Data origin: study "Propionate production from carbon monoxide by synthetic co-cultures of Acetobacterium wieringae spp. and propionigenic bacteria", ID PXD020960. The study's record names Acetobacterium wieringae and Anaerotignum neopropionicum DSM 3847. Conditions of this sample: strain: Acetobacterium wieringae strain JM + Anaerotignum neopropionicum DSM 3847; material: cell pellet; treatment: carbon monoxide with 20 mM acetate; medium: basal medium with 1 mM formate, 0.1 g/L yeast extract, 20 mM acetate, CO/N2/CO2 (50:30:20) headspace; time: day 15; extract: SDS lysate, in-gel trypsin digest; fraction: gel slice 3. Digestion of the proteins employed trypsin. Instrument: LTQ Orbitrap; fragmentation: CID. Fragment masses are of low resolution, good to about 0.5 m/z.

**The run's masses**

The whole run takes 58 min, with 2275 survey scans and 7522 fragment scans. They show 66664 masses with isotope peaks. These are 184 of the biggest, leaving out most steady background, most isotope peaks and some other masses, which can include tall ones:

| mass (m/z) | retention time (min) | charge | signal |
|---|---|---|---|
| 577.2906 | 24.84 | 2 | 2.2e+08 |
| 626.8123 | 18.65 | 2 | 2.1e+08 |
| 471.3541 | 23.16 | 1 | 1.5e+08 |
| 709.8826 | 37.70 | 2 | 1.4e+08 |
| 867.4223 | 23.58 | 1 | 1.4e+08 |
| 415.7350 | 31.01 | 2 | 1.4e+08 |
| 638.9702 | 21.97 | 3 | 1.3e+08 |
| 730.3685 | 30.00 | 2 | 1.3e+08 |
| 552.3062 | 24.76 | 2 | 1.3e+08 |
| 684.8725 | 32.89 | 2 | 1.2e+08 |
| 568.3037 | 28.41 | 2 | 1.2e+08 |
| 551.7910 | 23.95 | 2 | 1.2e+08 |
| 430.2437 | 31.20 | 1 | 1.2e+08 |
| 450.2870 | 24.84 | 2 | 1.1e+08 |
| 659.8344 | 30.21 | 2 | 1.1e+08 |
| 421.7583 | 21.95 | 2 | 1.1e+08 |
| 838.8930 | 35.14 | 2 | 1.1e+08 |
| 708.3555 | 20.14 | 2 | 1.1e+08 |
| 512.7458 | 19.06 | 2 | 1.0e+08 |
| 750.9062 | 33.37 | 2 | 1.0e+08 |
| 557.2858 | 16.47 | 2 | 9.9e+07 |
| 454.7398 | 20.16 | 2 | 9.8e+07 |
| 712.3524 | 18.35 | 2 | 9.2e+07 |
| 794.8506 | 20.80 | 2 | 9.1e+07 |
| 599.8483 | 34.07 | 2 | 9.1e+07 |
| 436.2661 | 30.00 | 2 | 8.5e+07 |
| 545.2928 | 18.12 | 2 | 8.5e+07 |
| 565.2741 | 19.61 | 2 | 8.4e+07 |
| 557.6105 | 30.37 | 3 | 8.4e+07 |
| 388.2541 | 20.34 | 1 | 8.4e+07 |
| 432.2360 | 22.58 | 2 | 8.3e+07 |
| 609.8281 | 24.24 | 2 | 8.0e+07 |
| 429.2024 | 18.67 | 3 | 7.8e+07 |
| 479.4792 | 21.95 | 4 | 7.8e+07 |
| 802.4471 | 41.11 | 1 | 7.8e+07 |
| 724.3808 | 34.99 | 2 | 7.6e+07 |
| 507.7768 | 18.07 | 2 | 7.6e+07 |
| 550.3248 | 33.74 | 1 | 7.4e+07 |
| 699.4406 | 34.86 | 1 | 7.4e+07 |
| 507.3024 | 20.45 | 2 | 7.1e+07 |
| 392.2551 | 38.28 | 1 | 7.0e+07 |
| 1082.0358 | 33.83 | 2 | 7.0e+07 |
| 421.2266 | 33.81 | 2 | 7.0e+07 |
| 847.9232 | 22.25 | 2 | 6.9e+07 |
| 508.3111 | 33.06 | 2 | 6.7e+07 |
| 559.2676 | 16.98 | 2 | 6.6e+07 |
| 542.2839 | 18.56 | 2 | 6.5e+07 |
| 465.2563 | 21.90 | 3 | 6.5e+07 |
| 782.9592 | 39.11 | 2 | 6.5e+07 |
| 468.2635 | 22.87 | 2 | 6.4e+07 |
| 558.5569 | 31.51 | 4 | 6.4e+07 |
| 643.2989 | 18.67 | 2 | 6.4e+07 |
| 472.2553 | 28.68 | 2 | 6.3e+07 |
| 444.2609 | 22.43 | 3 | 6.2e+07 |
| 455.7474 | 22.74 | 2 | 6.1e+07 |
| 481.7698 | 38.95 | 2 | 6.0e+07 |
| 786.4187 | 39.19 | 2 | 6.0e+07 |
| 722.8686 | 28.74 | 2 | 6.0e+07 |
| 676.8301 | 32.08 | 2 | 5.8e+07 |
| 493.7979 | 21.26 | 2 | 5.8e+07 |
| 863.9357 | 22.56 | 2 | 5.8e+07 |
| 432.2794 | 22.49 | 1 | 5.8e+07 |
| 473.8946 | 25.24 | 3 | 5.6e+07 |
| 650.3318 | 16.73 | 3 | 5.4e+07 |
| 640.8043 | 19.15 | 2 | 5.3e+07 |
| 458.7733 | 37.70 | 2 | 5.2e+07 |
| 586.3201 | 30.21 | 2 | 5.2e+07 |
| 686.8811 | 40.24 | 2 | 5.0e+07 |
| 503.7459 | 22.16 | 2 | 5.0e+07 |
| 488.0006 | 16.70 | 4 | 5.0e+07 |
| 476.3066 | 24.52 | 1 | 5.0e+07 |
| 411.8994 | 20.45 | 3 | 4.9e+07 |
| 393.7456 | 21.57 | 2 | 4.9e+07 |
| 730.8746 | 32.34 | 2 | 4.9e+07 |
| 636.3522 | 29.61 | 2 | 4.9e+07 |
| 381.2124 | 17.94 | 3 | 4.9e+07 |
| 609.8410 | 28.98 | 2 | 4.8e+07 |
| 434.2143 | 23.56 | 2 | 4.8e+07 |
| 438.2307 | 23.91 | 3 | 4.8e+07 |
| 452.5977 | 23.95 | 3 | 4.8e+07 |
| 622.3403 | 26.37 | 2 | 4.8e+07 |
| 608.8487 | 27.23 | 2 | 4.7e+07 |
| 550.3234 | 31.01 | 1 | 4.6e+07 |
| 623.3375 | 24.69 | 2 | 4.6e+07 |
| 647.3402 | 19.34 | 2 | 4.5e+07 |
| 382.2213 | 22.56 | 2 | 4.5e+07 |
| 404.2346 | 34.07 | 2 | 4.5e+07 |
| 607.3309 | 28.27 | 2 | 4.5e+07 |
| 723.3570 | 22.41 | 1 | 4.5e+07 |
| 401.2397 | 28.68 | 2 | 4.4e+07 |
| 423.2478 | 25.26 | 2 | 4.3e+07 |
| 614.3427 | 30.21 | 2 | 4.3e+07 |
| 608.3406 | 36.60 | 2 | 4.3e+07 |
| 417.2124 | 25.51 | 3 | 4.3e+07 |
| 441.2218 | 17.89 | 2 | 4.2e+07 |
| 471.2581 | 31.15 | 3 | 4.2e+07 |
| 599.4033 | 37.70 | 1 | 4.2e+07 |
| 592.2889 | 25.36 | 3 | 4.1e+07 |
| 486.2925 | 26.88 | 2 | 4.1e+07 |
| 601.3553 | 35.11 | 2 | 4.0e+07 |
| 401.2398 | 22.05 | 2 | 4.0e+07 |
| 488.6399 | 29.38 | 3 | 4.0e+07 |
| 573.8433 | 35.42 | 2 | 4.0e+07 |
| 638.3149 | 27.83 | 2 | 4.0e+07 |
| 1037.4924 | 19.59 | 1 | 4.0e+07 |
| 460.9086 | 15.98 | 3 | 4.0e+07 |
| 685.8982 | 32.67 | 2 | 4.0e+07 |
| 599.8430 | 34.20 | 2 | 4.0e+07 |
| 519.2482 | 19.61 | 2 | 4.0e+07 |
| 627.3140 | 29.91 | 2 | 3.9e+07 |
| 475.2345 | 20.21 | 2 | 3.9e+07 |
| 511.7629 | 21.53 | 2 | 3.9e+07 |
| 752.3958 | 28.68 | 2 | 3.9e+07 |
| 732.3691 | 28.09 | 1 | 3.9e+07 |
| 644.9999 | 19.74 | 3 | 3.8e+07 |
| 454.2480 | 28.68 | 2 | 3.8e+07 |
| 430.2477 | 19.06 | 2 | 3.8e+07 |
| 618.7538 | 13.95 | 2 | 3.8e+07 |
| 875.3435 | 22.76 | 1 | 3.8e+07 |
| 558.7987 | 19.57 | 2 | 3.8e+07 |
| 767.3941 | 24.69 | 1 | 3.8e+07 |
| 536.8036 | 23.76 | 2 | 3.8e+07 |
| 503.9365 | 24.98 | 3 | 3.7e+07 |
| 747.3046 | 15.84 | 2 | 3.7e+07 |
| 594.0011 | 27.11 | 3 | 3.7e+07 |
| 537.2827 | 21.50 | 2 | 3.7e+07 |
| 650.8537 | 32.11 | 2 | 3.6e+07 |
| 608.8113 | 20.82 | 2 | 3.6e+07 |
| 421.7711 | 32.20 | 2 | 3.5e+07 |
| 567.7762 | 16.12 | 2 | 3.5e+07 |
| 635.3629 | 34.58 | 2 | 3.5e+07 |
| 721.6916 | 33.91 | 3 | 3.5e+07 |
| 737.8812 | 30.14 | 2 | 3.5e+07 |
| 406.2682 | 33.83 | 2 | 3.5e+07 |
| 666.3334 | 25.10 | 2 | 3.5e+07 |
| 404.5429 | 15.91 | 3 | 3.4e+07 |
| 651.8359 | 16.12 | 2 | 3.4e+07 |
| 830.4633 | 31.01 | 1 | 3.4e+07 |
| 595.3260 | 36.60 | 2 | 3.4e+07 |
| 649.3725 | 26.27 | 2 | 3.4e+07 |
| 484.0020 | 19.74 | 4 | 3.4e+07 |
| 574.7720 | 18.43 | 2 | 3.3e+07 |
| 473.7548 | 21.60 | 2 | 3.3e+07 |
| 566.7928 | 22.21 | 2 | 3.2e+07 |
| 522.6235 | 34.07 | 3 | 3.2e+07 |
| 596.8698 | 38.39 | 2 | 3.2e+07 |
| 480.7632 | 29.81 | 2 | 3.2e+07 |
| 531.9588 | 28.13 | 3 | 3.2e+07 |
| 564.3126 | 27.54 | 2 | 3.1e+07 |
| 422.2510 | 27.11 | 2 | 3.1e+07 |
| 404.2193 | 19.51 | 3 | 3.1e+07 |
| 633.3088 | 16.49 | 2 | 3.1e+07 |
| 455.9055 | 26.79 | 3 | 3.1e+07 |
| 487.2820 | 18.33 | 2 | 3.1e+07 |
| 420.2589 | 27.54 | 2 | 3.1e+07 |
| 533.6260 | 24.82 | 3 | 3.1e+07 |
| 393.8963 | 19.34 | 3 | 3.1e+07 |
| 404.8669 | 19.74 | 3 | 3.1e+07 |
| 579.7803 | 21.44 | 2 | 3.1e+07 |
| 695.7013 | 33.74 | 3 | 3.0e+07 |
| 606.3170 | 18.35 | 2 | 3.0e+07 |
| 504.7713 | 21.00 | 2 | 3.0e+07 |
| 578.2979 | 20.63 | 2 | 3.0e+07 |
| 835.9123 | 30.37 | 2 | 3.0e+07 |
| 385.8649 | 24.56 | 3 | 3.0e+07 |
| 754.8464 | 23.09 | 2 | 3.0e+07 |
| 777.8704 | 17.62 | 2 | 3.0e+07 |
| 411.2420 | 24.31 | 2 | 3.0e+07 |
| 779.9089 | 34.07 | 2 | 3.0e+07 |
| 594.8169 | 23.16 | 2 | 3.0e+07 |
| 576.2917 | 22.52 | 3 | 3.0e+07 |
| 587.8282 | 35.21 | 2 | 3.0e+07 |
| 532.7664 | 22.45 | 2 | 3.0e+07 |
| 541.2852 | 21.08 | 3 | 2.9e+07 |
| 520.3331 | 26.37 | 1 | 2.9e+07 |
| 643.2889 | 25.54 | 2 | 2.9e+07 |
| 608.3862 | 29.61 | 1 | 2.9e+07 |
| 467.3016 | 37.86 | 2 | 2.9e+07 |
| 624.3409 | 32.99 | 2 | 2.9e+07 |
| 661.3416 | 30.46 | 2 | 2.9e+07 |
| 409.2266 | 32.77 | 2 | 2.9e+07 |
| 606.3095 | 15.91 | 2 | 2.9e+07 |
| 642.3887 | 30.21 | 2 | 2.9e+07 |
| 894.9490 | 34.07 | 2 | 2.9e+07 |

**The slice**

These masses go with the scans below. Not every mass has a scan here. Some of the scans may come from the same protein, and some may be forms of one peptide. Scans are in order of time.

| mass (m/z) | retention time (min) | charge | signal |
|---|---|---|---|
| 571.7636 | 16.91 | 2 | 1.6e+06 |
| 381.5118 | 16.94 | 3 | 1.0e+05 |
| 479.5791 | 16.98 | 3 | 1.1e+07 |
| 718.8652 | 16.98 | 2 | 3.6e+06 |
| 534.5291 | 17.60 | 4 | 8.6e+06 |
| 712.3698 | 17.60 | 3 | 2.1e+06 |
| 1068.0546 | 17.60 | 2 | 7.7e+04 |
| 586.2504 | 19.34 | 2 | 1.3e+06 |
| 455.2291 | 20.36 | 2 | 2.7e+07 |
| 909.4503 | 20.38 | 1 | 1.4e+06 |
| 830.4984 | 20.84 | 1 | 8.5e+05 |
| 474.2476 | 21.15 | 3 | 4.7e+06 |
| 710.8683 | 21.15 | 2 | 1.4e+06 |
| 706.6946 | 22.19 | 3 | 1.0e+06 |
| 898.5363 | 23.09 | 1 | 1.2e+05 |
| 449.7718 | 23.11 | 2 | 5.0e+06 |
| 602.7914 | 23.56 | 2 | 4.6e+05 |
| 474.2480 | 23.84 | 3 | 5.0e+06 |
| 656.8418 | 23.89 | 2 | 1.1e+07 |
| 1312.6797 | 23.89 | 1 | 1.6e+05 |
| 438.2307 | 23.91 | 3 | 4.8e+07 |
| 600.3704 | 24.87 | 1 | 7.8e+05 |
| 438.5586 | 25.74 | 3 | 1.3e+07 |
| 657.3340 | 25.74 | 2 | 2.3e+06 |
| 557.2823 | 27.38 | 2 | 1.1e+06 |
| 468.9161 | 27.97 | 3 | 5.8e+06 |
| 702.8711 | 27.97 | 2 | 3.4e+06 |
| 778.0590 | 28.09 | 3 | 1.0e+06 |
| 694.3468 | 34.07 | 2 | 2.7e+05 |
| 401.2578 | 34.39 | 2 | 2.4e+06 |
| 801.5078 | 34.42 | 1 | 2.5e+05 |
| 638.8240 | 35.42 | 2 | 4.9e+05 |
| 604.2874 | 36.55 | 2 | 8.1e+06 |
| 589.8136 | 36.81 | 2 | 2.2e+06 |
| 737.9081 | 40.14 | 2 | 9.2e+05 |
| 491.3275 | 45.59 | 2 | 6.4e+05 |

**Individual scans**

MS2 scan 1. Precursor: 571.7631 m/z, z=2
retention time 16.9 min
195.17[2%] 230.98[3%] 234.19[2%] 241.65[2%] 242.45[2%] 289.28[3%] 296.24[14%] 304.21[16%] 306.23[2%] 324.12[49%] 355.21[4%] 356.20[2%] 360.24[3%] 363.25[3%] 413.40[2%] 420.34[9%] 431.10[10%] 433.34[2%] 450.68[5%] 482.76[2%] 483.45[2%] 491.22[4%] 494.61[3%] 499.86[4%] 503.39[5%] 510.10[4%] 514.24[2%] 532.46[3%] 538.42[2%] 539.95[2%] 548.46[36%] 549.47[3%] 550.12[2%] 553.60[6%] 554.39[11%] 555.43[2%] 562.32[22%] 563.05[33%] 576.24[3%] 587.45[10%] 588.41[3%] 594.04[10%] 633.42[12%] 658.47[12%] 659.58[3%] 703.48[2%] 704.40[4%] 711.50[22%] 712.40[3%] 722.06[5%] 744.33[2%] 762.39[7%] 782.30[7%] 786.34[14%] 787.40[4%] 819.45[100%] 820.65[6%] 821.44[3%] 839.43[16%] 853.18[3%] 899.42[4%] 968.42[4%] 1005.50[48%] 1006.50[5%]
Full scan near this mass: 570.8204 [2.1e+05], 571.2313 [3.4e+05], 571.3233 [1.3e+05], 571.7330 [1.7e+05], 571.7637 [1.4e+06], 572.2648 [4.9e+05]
Likeliest peptide: HWGETVEER
Probability: 0.99
Fragment matches: 296.24 a2, 304.21 y2, 324.12 b2, 363.25 b3-H2O, 420.34 b7^2+, 433.34 y3, 503.39 y8^2+, 510.10 b4, 563.05 precursor-H2O^2+, 633.42 y5, 744.33 y6-H2O, 762.39 y6, 819.45 y7, 839.43 b7, 968.42 b8, 1005.50 y8, 1006.50 y8 isotope

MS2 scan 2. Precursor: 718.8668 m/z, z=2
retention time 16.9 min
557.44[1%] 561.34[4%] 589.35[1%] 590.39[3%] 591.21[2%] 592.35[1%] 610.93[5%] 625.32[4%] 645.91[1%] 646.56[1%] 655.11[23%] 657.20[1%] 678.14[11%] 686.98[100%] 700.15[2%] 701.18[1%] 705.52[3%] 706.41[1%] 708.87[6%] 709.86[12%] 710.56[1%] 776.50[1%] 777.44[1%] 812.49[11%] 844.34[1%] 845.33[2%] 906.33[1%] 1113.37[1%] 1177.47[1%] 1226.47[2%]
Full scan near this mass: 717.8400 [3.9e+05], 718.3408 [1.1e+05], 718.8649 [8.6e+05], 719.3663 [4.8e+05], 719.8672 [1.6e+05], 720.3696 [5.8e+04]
Likeliest peptide: RPITSAADM[Oxidation]AM[Oxidation]LK
Probability: 0.90
Fragment matches: 625.32 y5, 709.86 precursor-H2O^2+, 812.49 b8

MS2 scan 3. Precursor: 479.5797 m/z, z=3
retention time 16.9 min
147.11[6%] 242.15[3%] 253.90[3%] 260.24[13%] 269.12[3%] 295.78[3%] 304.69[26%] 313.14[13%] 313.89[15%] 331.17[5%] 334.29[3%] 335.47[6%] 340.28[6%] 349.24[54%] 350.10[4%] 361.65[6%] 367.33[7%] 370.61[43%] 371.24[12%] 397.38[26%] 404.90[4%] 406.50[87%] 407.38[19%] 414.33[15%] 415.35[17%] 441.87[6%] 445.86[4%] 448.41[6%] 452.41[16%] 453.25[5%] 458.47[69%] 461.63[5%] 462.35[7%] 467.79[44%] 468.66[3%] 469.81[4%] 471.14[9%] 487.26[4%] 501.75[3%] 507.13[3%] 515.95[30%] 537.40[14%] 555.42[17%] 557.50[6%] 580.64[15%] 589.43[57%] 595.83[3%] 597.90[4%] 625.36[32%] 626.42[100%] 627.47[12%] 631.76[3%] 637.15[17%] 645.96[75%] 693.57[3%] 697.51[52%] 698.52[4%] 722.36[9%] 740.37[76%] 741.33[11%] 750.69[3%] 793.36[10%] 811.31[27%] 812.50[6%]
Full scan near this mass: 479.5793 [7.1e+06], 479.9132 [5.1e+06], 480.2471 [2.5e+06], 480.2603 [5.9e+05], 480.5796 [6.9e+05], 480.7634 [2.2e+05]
Likeliest peptide: RPITSAADM[Oxidation]AM[Oxidation]LK
Probability: 0.99
Fragment matches: 147.11 y1, 260.24 y2, 304.69 b6-H2O^2+, 313.89 b6^2+, 349.24 b7^2+ or b3-H2O, 367.33 b3, 370.61 y6^2+, 397.38 y7-H2O^2+, 406.50 y7^2+, 441.87 y8^2+, 515.95 b10^2+, 537.40 b5-H2O, 555.42 b5, 589.43 b11^2+, 625.36 y5, 626.42 b6, 627.47 b6 isotope, 645.96 b12^2+, 697.51 b7, 698.52 b7 isotope, 722.36 y6-H2O, 740.37 y6, 741.33 y6 isotope, 811.31 y7

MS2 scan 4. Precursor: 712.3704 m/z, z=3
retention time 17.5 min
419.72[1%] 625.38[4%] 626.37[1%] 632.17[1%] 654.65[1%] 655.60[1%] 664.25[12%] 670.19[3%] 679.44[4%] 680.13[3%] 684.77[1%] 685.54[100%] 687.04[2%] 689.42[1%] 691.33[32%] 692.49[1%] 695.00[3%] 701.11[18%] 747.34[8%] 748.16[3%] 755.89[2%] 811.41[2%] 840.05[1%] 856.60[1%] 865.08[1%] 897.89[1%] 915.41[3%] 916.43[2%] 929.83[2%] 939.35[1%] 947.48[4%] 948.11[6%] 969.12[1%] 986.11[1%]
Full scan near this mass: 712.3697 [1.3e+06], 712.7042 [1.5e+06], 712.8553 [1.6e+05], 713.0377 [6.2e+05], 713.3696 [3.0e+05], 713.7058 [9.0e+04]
Likeliest peptide: QITNNKRPITSAADM[Oxidation]AM[Oxidation]LK
Probability: 0.90
Fragment matches: 625.38 y5, 626.37 y5 isotope, 747.34 b14-NH3^2+ or b14-H2O^2+, 755.89 b14^2+, 947.48 y17^2+

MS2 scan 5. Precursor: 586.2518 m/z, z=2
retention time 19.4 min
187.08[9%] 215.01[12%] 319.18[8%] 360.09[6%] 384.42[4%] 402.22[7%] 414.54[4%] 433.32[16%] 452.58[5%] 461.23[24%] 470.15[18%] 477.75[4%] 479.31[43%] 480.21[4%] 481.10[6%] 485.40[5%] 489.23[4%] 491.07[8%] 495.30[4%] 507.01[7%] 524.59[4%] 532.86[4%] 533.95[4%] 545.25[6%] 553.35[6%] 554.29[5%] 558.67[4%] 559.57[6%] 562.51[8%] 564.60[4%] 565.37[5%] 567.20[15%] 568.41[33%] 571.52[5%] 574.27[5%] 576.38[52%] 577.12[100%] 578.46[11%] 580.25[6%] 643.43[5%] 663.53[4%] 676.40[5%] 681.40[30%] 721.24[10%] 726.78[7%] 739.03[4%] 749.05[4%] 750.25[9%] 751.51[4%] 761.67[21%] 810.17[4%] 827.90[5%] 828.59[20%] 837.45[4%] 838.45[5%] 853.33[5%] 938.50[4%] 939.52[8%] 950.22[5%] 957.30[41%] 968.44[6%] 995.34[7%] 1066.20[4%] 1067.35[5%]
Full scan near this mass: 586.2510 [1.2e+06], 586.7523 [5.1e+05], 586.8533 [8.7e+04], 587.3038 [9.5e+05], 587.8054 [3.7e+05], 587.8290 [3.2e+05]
Likeliest peptide: DVEM[Oxidation]TFNDGK
Probability: 0.99
Fragment matches: 187.08 a2 or y2-NH3, 215.01 b2, 319.18 y3, 433.32 y4, 470.15 y8-H2O^2+, 479.31 y8^2+, 491.07 b4, 574.27 b5-H2O, 577.12 precursor-H2O^2+, 580.25 y5, 681.40 y6, 721.24 b6-H2O, 828.59 y7, 853.33 b7, 939.52 y8-H2O, 950.22 b8-H2O, 957.30 y8, 968.44 b8

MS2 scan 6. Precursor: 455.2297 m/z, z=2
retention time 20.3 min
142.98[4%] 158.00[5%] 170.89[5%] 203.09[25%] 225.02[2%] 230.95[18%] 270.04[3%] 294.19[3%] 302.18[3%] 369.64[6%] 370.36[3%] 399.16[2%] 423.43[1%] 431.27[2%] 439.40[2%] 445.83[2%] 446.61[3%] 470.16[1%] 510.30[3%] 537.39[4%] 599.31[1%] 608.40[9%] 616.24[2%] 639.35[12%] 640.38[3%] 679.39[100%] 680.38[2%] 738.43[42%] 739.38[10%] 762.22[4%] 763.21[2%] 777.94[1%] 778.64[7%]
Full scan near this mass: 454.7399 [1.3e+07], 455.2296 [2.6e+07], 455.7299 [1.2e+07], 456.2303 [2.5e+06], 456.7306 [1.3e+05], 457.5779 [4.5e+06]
Likeliest peptide: MVAANEFK
Probability: 0.99
Fragment matches: 203.09 a2, 230.95 b2, 294.19 y2, 302.18 b3, 537.39 y4, 599.31 b6-NH3, 608.40 y5, 616.24 b6, 679.39 y6, 680.38 y6 isotope, 778.64 y7

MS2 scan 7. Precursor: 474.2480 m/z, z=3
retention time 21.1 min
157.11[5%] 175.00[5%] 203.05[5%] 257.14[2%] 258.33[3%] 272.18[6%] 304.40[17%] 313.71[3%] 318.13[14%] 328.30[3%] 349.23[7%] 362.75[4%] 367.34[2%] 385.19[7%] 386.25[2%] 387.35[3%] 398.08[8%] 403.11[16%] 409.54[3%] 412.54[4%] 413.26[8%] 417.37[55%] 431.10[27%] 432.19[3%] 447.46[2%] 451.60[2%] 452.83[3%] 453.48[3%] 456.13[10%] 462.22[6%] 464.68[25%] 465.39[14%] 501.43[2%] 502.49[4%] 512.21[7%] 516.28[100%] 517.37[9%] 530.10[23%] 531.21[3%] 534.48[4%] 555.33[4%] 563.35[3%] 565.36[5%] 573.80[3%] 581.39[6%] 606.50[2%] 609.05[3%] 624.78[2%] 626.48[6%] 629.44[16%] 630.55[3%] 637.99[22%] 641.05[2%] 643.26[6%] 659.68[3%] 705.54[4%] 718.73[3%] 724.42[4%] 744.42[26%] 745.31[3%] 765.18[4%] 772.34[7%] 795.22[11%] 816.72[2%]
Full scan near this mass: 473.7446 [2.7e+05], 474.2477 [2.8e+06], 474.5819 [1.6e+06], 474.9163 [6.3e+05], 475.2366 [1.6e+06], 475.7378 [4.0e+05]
Compared with scan 3, the neutral mass is about 16.00 Da lighter. The peaks in common include scan 3's b3 and b5. Moved by the same mass, divided by the ion's charge: scan 3's b12^2+ to 637.99, y6 to 724.42, y6^2+ to 362.75, y7 to 795.22.
Likeliest peptide: RPITSAADM[Oxidation]AMLK
Probability: 0.95
Fragment matches: 362.75 y6^2+, 367.34 b3, 462.22 y4, 555.33 b5, 637.99 b12^2+, 724.42 y6, 795.22 y7

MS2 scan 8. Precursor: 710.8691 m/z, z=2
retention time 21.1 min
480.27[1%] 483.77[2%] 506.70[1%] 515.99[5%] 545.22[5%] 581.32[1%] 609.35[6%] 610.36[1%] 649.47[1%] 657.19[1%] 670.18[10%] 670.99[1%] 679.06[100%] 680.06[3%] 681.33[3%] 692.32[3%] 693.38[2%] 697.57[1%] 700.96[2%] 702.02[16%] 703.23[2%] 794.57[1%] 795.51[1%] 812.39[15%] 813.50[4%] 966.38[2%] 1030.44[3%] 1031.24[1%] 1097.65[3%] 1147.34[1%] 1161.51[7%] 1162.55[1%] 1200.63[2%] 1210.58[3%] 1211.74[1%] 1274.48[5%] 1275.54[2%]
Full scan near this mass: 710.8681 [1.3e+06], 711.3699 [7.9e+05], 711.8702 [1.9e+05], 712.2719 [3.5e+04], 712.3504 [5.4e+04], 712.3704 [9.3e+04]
Likeliest peptide: RPITSAADM[Oxidation]AMLK
Probability: 0.95
Fragment matches: 702.02 precursor-H2O^2+, 812.39 b8, 813.50 b8 isotope, 1030.44 b10, 1161.51 b11, 1162.55 b11 isotope, 1274.48 b12, 1275.54 b12 isotope

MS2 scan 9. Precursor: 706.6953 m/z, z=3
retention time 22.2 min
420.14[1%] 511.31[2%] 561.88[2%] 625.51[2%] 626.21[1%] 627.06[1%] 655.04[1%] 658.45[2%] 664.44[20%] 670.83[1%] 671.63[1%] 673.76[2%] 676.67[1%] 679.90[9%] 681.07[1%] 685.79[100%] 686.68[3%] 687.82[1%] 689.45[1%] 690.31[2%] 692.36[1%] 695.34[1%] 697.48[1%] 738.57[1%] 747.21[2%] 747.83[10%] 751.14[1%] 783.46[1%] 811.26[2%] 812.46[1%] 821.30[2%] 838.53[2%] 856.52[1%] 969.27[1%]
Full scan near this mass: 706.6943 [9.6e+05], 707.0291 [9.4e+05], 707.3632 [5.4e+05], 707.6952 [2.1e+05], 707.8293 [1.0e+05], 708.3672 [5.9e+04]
Likeliest peptide: [Gln->pyro-Glu]-QITNNKRPITSAADM[Oxidation]AM[Oxidation]LK
Probability: 0.90
Fragment matches: 664.44 b6-H2O, 690.31 b13^2+, 747.83 b14^2+, 811.26 y7, 812.46 y7 isotope

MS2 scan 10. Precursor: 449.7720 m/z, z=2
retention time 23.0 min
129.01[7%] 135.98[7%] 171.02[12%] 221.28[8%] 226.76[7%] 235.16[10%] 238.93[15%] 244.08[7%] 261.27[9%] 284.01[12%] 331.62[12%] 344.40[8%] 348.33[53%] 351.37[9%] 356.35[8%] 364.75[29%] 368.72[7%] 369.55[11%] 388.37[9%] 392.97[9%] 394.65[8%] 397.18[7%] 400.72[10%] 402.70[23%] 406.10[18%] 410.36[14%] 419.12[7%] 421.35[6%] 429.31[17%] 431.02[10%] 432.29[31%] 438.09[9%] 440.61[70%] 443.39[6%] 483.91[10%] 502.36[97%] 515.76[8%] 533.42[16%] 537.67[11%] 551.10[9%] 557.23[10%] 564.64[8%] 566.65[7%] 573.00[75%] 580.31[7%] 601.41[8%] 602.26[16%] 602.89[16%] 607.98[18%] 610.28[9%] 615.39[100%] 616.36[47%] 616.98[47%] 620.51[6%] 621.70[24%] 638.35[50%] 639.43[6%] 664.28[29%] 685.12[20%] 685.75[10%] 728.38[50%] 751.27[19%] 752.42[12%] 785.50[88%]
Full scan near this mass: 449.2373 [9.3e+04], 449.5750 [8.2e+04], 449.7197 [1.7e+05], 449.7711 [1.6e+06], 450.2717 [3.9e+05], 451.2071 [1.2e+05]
Likeliest peptide: IGLINGSPK
Probability: 0.99
Fragment matches: 129.01 y1-H2O, 171.02 b2, 244.08 y2, 364.75 y7^2+, 388.37 y4, 397.18 b4, 440.61 precursor-H2O^2+, 502.36 y5, 615.39 y6, 616.36 y6 isotope, 728.38 y7, 785.50 y8

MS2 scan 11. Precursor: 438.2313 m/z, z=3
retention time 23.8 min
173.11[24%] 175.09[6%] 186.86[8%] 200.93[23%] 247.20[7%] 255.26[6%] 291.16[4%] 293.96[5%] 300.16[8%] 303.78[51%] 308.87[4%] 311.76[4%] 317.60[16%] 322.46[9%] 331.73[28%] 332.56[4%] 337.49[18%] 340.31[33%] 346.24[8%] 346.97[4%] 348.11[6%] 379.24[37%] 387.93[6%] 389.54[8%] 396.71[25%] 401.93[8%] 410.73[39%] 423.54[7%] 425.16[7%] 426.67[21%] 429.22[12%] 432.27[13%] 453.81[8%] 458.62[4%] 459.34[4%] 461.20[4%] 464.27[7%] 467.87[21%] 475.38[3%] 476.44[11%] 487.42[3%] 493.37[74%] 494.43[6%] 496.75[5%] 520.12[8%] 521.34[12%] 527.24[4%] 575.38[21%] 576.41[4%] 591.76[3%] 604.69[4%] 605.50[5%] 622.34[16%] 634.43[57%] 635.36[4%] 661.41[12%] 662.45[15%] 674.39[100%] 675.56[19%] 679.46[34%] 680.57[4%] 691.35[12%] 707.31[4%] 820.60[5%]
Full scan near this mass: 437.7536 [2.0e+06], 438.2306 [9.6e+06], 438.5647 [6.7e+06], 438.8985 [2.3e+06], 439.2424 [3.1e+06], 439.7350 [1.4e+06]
Likeliest peptide: GAHVVGIGENGFR
Probability: 0.99
Fragment matches: 175.09 y1, 247.20 y4^2+, 317.60 b7^2+, 337.49 b8-H2O^2+, 340.31 y6^2+, 346.24 b8^2+, 379.24 y3, 396.71 y7^2+, 401.93 b9-H2O^2+, 410.73 b9^2+, 432.27 precursor-H2O^3+, 464.27 b5, 467.87 b10^2+, 493.37 y4, 494.43 y4 isotope, 521.34 b6, 622.34 y5, 634.43 b7, 635.36 b7 isotope, 679.46 y6, 680.57 y6 isotope, 691.35 b8, 820.60 b9

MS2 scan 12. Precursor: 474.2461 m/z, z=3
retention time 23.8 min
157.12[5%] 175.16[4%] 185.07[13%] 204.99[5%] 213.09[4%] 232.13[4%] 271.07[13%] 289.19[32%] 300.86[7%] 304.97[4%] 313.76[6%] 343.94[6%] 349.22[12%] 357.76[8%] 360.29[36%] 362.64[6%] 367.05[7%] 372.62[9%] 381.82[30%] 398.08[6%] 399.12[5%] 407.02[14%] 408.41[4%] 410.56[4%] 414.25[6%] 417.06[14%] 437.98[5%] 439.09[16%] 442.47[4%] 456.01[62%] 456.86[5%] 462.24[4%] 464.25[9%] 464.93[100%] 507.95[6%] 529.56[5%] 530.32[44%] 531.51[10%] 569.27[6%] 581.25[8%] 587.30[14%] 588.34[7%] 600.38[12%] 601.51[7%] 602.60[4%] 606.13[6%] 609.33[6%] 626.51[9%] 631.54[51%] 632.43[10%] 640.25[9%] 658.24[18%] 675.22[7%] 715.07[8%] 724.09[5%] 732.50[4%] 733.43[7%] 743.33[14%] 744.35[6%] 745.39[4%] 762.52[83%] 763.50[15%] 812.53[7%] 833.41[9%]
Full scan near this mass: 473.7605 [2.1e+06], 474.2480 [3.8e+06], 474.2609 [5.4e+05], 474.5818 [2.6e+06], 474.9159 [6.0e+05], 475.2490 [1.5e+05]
Relative to scan 3, the neutral mass is about 16.00 Da lighter. Recurring here: scan 3's b6 and b6^2+. Shifted by that mass, divided by the ion's charge: that scan's b11^2+ to 581.25, y5 to 609.33, y6^2+ to 362.64.
Likeliest peptide: RPITSAADM[Oxidation]AMLK
Probability: 0.70
Runners-up: RPITSAADMAM[Oxidation]LK (0.20)
Fragment matches under the best match: 313.76 b6^2+, 349.22 b7^2+ or b3-H2O, 362.64 y6^2+, 407.02 b8^2+, 462.24 y4, 581.25 b11^2+, 609.33 y5, 626.51 b6, 812.53 b8

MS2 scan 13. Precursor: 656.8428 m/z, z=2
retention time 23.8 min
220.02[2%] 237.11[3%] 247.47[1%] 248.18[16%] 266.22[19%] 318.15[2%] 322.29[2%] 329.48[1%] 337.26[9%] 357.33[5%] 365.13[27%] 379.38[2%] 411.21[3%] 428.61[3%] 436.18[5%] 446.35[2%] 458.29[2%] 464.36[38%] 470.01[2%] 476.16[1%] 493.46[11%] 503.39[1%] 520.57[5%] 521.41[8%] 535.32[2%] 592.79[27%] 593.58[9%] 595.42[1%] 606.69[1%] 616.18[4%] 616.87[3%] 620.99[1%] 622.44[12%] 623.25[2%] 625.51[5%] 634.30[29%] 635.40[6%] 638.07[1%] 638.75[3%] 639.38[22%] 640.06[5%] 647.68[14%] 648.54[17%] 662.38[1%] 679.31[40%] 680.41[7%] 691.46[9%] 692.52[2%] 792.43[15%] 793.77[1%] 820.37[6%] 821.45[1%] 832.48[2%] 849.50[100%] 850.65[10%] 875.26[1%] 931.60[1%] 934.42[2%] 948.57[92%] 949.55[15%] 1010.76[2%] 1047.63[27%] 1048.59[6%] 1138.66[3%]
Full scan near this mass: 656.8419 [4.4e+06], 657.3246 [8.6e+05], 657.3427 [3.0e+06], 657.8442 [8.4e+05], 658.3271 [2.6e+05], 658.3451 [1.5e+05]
The same neutral mass as scan 11, at another charge and at about the same time. Recurring here: scan 11's b6, b7, b8, b9, y3, y4, y5 and y6.
Likeliest peptide: GAHVVGIGENGFR
Probability: 0.99
Fragment matches: 248.18 b3-H2O, 266.22 b3, 322.29 y2, 337.26 a4, 365.13 b4, 379.38 y3, 464.36 b5, 493.46 y4, 503.39 b6-H2O, 521.41 b6, 592.79 y11^2+, 622.44 y5, 623.25 y5 isotope, 634.30 b7, 635.40 b7 isotope, 647.68 precursor-H2O^2+, 679.31 y6, 680.41 y6 isotope, 691.46 b8, 692.52 b8 isotope, 792.43 y7, 820.37 b9, 821.45 b9 isotope, 849.50 y8, 850.65 y8 isotope, 948.57 y9, 949.55 y9 isotope, 1047.63 y10, 1048.59 y10 isotope, 1138.66 b12

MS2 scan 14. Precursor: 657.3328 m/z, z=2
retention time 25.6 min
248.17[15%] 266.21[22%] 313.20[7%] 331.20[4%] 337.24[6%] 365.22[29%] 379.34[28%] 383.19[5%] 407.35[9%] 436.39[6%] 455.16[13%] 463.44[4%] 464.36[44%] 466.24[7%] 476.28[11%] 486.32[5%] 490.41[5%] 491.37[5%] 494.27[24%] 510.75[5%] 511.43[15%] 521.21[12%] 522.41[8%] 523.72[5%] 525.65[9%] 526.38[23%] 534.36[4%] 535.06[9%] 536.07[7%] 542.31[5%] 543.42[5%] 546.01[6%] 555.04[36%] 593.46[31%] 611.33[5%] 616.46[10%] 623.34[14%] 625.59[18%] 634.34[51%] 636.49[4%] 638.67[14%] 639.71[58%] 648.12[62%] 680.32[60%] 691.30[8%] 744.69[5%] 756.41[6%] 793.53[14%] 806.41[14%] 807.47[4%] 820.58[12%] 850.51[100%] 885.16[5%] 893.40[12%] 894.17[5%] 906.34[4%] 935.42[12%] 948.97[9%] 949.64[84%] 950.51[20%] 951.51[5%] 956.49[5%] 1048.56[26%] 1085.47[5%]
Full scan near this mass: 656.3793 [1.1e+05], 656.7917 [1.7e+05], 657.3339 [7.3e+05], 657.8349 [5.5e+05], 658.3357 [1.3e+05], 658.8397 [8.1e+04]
Compared with scan 11, this peptide measures about 0.98 Da heavier. Shared peaks include that scan's b5, b6, b7, b8, b9 and y3.
Likeliest peptide: GAHVVGIGEN[Deamidated]GFR
Probability: 0.99
Fragment matches: 248.17 b3-H2O, 266.21 b3, 337.24 a4, 365.22 b4, 379.34 y3, 436.39 a5, 464.36 b5, 476.28 y4-H2O, 494.27 y4, 521.21 b6, 593.46 y11^2+, 616.46 b7-H2O, 623.34 y5, 634.34 b7, 648.12 precursor-H2O^2+, 680.32 y6, 691.30 b8, 793.53 y7, 820.58 b9, 850.51 y8, 935.42 b10, 949.64 y9, 950.51 y9 isotope, 1048.56 y10

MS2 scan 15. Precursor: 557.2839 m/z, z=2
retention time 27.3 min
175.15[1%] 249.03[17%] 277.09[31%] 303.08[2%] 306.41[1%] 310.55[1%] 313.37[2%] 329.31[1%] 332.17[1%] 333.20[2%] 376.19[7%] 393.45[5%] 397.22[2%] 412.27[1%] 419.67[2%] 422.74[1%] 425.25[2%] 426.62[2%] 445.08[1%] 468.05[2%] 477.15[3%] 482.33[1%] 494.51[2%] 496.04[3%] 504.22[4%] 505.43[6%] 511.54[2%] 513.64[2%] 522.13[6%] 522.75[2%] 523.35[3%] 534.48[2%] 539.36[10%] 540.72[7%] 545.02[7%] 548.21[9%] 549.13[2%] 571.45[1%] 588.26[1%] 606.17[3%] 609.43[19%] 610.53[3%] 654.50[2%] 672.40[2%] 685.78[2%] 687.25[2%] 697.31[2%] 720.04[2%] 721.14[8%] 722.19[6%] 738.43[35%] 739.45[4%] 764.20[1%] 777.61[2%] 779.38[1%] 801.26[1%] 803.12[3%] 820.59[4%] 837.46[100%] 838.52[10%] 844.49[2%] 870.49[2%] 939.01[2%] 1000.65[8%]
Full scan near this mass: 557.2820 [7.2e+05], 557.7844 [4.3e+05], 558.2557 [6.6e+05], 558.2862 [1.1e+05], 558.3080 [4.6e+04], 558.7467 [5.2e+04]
Likeliest peptide: IYVESEFAR
Probability: 0.99
Fragment matches: 249.03 a2, 277.09 b2, 393.45 y3, 504.22 y4-H2O, 548.21 precursor-H2O^2+, 609.43 y5, 610.53 y5 isotope, 738.43 y6, 739.45 y6 isotope, 820.59 y7-NH3, 837.46 y7, 838.52 y7 isotope, 1000.65 y8

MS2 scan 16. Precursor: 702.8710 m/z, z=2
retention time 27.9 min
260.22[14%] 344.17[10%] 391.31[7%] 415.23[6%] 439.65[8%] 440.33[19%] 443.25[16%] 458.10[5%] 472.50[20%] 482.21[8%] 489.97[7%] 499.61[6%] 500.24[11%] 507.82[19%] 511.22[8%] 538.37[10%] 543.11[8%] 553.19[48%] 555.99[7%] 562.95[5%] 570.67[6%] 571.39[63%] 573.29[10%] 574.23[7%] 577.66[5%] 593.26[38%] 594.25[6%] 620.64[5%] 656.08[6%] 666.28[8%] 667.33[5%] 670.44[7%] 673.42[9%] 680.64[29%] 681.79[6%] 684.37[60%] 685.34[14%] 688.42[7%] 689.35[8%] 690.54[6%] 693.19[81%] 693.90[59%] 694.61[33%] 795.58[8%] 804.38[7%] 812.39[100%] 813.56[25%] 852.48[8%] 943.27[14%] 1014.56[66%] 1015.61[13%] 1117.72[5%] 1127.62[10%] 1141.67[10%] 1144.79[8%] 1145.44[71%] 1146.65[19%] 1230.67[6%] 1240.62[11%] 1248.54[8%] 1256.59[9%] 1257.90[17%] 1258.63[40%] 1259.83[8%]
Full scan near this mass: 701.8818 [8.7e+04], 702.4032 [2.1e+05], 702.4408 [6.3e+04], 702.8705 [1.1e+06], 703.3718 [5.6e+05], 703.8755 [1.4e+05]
Relative to scan 8, this peptide measures about 16.00 Da lighter. Recurring here: that scan's b8. Shifted by that mass: that scan's b10 to 1014.56, b11 to 1145.44, b12 to 1258.63.
Likeliest peptide: RPITSAADMAMLK
Probability: 0.98
Fragment matches: 260.22 y2, 391.31 y3, 440.33 a4, 472.50 b9^2+, 507.82 b10^2+, 538.37 b5-NH3, 573.29 b11^2+, 593.26 y5, 594.25 y5 isotope, 693.90 precursor-H2O^2+, 812.39 b8, 813.56 b8 isotope, 1014.56 b10, 1015.61 b10 isotope, 1145.44 b11, 1240.62 b12-H2O, 1248.54 y12, 1258.63 b12, 1259.83 b12 isotope

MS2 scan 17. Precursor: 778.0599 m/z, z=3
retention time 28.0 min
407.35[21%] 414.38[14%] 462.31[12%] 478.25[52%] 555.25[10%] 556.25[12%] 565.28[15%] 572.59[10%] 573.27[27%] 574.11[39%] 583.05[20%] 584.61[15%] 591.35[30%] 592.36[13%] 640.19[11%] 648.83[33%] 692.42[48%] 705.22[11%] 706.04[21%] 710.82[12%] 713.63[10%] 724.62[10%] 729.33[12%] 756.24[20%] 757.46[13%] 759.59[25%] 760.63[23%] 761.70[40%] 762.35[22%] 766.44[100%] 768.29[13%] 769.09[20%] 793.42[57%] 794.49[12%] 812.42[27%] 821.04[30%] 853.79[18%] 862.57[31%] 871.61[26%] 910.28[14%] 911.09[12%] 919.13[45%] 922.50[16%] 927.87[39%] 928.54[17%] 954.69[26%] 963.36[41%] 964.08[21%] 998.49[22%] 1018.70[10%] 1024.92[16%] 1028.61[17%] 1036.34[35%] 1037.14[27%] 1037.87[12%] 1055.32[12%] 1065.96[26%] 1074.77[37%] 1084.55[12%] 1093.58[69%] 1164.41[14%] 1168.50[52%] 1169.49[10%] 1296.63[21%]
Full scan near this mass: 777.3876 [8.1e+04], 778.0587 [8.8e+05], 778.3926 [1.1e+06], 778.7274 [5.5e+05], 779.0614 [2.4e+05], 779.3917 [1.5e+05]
Likeliest peptide: AIVNNGHYEGIQNETTIAM[Oxidation]IK
Probability: 0.99
Fragment matches: 407.35 y3, 478.25 y4, 591.35 y5, 592.36 y5 isotope, 648.83 b12^2+, 692.42 y6, 706.04 b13^2+, 793.42 y7, 794.49 y7 isotope, 821.04 b15^2+, 862.57 b16-H2O^2+, 871.61 b16^2+, 919.13 b17-H2O^2+, 922.50 y8, 927.87 b17^2+, 963.36 b18^2+, 998.49 b9, 1024.92 y18^2+, 1074.77 y19^2+, 1084.55 b20-H2O^2+, 1093.58 b20^2+, 1168.50 b11, 1169.49 b11 isotope, 1296.63 b12

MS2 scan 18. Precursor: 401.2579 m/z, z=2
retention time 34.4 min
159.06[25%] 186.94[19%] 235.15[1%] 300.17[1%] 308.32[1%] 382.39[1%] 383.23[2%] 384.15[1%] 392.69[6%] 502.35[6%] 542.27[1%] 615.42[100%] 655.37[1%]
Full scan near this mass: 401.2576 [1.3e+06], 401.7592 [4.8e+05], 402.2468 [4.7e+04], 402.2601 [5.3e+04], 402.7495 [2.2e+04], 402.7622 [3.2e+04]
Likeliest peptide: SVIELLK
Probability: 0.95
Fragment matches: 159.06 a2, 186.94 b2, 300.17 b3, 502.35 y4, 542.27 b5, 615.42 y5, 655.37 b6

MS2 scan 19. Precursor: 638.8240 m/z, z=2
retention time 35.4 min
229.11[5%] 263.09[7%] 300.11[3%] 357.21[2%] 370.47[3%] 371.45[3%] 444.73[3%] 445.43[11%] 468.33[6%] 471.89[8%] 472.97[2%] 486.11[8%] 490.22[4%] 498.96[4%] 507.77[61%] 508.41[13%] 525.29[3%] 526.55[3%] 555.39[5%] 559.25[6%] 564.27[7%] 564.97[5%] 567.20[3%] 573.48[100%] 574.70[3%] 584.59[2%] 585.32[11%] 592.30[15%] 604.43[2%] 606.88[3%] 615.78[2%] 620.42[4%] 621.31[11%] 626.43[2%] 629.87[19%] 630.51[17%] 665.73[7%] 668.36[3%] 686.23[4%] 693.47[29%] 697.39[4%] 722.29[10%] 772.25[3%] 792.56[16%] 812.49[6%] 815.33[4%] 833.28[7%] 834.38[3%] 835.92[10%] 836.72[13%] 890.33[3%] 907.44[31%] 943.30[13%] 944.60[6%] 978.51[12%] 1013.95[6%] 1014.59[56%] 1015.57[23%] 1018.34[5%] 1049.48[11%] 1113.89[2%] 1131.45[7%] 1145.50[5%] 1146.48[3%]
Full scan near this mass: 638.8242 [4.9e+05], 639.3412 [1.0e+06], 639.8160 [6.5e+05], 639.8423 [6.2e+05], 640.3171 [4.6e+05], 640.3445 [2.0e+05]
Relative to scan 16, the neutral mass is about 128.09 Da lighter. Shared peaks include that scan's b8, b10, b10^2+, b11 and b11^2+. Shifted by that mass: that scan's y3 to 263.09 (y2 here).
Likeliest peptide: RPITSAADMAML
Probability: 0.99
Fragment matches: 263.09 y2, 468.33 b4, 507.77 b10^2+, 555.39 b5, 573.48 b11^2+, 626.43 b6, 629.87 precursor-H2O^2+, 697.39 b7, 722.29 y7, 812.49 b8, 943.30 b9, 1014.59 b10, 1015.57 b10 isotope, 1145.50 b11, 1146.48 b11 isotope

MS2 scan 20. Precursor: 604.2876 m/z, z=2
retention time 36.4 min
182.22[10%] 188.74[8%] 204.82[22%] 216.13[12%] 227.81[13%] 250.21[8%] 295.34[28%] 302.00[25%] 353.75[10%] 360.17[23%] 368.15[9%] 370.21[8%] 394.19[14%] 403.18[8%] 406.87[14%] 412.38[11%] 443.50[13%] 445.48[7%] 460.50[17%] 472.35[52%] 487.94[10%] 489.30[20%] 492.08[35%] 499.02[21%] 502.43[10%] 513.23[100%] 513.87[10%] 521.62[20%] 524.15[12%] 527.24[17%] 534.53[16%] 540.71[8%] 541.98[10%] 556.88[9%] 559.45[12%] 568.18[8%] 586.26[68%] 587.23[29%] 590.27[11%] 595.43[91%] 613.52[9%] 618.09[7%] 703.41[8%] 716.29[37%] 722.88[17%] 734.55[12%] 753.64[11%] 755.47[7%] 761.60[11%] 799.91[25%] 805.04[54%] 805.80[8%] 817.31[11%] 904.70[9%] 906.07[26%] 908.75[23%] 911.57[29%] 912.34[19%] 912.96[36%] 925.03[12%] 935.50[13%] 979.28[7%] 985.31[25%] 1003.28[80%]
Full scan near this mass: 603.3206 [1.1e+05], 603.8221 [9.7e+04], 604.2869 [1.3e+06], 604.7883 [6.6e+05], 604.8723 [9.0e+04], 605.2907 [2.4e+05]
Likeliest peptide: MAVTPSETSVW
Probability: 0.99
Fragment matches: 204.82 y1, 302.00 b3, 403.18 b4, 492.08 y4, 595.43 precursor-H2O^2+, 716.29 b7, 805.04 y7, 817.31 b8, 906.07 y8, 985.31 b10-H2O, 1003.28 b10

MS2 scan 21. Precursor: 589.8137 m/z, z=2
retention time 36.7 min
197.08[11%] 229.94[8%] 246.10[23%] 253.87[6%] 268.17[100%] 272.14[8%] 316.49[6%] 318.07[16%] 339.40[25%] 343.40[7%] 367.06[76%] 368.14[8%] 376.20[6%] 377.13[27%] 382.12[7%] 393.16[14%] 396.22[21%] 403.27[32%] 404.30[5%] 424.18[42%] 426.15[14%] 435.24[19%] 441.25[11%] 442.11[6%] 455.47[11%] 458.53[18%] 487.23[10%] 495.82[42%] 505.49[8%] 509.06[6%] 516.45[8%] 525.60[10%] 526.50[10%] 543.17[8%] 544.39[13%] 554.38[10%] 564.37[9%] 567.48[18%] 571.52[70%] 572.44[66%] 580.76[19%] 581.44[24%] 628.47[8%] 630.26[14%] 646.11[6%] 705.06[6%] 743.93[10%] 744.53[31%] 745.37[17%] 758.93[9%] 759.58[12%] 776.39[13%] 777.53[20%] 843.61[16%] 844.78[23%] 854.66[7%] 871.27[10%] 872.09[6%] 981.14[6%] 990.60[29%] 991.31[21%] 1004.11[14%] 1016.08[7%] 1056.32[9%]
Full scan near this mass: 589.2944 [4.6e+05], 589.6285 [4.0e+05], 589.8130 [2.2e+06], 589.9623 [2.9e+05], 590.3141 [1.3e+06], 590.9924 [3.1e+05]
Likeliest peptide: STFVNNLLDR
Probability: 0.99
Fragment matches: 272.14 y2-H2O, 318.07 b3-H2O, 403.27 y3, 404.30 y3 isotope, 435.24 b4, 495.82 y8^2+, 516.45 y4, 580.76 precursor-H2O^2+, 630.26 y5, 744.53 y6, 745.37 y6 isotope, 776.39 b7, 843.61 y7, 990.60 y8

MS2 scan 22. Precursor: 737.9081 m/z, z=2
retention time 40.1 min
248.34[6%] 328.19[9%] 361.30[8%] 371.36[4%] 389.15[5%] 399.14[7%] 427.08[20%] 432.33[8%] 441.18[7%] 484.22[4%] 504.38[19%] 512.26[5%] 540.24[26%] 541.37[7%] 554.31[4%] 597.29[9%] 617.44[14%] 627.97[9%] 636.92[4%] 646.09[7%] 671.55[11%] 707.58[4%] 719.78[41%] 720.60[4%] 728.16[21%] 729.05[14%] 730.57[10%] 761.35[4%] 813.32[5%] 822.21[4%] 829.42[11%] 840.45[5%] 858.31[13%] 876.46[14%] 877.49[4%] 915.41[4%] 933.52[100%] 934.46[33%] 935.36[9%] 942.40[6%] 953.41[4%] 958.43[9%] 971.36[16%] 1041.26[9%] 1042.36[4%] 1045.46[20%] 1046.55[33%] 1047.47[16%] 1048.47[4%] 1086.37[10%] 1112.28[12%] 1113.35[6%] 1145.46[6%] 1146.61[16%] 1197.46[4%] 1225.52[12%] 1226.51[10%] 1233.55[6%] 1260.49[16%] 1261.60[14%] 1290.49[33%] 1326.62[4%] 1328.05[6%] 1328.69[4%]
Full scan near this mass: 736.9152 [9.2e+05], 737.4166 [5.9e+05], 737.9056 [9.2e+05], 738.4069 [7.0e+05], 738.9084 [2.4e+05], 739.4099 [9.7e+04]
Likeliest peptide: AIGSTSEVLLDELK
Probability: 0.99
Fragment matches: 389.15 y3, 504.38 y4, 617.44 y5 or y11^2+, 730.57 y6, 829.42 y7, 840.45 b9-H2O, 858.31 b9, 953.41 b10-H2O, 958.43 y8, 971.36 b10, 1045.46 y9, 1086.37 b11, 1146.61 y10, 1197.46 b12-H2O, 1233.55 y11, 1290.49 y12, 1328.69 b13

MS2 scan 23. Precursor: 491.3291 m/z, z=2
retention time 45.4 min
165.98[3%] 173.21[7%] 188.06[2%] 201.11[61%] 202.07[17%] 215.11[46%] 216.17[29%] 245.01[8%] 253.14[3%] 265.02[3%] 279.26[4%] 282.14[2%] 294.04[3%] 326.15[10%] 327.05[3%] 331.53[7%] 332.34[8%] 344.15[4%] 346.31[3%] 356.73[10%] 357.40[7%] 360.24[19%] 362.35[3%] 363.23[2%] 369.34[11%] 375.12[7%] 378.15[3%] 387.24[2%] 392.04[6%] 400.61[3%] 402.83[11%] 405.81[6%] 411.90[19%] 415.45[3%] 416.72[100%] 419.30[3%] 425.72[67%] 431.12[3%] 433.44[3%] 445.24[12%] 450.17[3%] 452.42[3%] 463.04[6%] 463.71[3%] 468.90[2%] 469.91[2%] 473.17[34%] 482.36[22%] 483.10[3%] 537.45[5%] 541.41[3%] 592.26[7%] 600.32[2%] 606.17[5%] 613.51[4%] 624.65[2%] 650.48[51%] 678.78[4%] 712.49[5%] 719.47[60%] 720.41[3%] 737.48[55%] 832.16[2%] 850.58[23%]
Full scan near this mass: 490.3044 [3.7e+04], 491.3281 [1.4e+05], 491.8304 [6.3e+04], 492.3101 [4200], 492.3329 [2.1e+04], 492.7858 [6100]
Likeliest peptide: IRVPAISLL
Probability: 0.99
Fragment matches: 253.14 b2-NH3, 332.34 y3, 369.34 b3, 425.72 b8^2+ or y8-H2O^2+, 445.24 y4, 482.36 precursor-H2O^2+, 537.45 b5, 613.51 y6, 650.48 b6, 712.49 y7, 719.47 b7-H2O, 737.48 b7, 850.58 b8

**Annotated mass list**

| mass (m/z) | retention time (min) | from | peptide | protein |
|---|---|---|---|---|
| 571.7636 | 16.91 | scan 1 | HWGETVEER | ilvK |
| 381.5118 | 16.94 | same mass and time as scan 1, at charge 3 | HWGETVEER | ilvK |
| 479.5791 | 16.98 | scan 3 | RPITSAADM[Oxidation]AM[Oxidation]LK | 2,3-diketo-L-gulonate-binding periplasmic protein YiaO (A0A136WDE6) |
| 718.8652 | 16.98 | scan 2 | RPITSAADM[Oxidation]AM[Oxidation]LK | 2,3-diketo-L-gulonate-binding periplasmic protein YiaO (A0A136WDE6) |
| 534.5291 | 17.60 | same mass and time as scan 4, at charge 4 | QITNNKRPITSAADM[Oxidation]AM[Oxidation]LK | 2,3-diketo-L-gulonate-binding periplasmic protein YiaO (A0A136WDE6) |
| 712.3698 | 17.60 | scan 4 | QITNNKRPITSAADM[Oxidation]AM[Oxidation]LK | 2,3-diketo-L-gulonate-binding periplasmic protein YiaO (A0A136WDE6) |
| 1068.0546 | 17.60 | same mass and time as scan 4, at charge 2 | QITNNKRPITSAADM[Oxidation]AM[Oxidation]LK | 2,3-diketo-L-gulonate-binding periplasmic protein YiaO (A0A136WDE6) |
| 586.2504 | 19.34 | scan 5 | DVEM[Oxidation]TFNDGK | ilvK |
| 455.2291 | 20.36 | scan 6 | MVAANEFK | 2,3-diketo-L-gulonate-binding periplasmic protein YiaO (A0A136WDE6) |
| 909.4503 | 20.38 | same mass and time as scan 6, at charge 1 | MVAANEFK | 2,3-diketo-L-gulonate-binding periplasmic protein YiaO (A0A136WDE6) |
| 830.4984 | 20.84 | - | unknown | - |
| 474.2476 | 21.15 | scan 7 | RPITSAADM[Oxidation]AMLK | 2,3-diketo-L-gulonate-binding periplasmic protein YiaO (A0A136WDE6) |
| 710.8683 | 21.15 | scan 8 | RPITSAADM[Oxidation]AMLK | 2,3-diketo-L-gulonate-binding periplasmic protein YiaO (A0A136WDE6) |
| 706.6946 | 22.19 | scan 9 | [Gln->pyro-Glu]-QITNNKRPITSAADM[Oxidation]AM[Oxidation]LK | 2,3-diketo-L-gulonate-binding periplasmic protein YiaO (A0A136WDE6) |
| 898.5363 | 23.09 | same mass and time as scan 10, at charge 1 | IGLINGSPK | NAD(P)H-dependent oxidoreductase (A0A5D0WLP3) |
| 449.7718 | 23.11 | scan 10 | IGLINGSPK | NAD(P)H-dependent oxidoreductase (A0A5D0WLP3) |
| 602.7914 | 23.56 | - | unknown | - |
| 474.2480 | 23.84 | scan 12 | RPITSAADM[Oxidation]AMLK (site uncertain) | 2,3-diketo-L-gulonate-binding periplasmic protein YiaO (A0A136WDE6) |
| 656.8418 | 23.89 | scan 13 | GAHVVGIGENGFR | 2,3-diketo-L-gulonate-binding periplasmic protein YiaO (A0A136WDE6) |
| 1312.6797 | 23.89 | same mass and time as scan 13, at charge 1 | GAHVVGIGENGFR | 2,3-diketo-L-gulonate-binding periplasmic protein YiaO (A0A136WDE6) |
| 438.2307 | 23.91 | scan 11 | GAHVVGIGENGFR | 2,3-diketo-L-gulonate-binding periplasmic protein YiaO (A0A136WDE6) |
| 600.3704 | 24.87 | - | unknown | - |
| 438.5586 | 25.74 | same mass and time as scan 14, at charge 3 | GAHVVGIGEN[Deamidated]GFR | 2,3-diketo-L-gulonate-binding periplasmic protein YiaO (A0A136WDE6) |
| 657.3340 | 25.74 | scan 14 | GAHVVGIGEN[Deamidated]GFR | 2,3-diketo-L-gulonate-binding periplasmic protein YiaO (A0A136WDE6) |
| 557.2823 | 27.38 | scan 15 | IYVESEFAR | ilvK |
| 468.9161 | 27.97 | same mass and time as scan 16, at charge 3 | RPITSAADMAMLK | 2,3-diketo-L-gulonate-binding periplasmic protein YiaO (A0A136WDE6) |
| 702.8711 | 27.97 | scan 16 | RPITSAADMAMLK | 2,3-diketo-L-gulonate-binding periplasmic protein YiaO (A0A136WDE6) |
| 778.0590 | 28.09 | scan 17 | AIVNNGHYEGIQNETTIAM[Oxidation]IK | NAD(P)H-dependent oxidoreductase (A0A5D0WLP3) |
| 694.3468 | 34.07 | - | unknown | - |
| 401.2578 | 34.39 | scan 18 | SVIELLK | ilvK |
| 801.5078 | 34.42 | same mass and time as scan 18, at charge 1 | SVIELLK | ilvK |
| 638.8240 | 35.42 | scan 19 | RPITSAADMAML | 2,3-diketo-L-gulonate-binding periplasmic protein YiaO (A0A136WDE6) |
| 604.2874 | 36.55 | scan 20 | MAVTPSETSVW | 2,3-diketo-L-gulonate-binding periplasmic protein YiaO (A0A136WDE6) |
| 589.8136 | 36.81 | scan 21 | STFVNNLLDR | NAD(P)H-dependent oxidoreductase (A0A5D0WLP3) |
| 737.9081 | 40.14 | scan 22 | AIGSTSEVLLDELK | NAD(P)H-dependent oxidoreductase (A0A5D0WLP3) |
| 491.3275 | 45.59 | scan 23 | IRVPAISLL | 2,3-diketo-L-gulonate-binding periplasmic protein YiaO (A0A136WDE6) |

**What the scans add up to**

- Scans 1, 5, 15 and 18: 4 peptides of Branched-chain-amino-acid aminotransferase (ilvK, A0A1F2PJQ0, Acetobacterium wieringae). These scans cover residues 176-184, 261-276 and 314-323 of its 353 residues.
- Scans 2, 3, 4, 6, 7, 8, 9, 11, 12, 13, 14, 16, 19, 20 and 23: 7 peptides of 2,3-diketo-L-gulonate-binding periplasmic protein YiaO (yiaO_4, A0A136WDE6, Anaerotignum neopropionicum). These scans cover residues 45-63 and 157-197 of its 349 residues.
- Scans 10, 17, 21 and 22: 4 peptides of NAD(P)H-dependent oxidoreductase (FXB42_10290, A0A5D0WLP3, Acetobacterium wieringae). These scans cover residues 3-25, 95-115 and 158-167 of its 210 residues.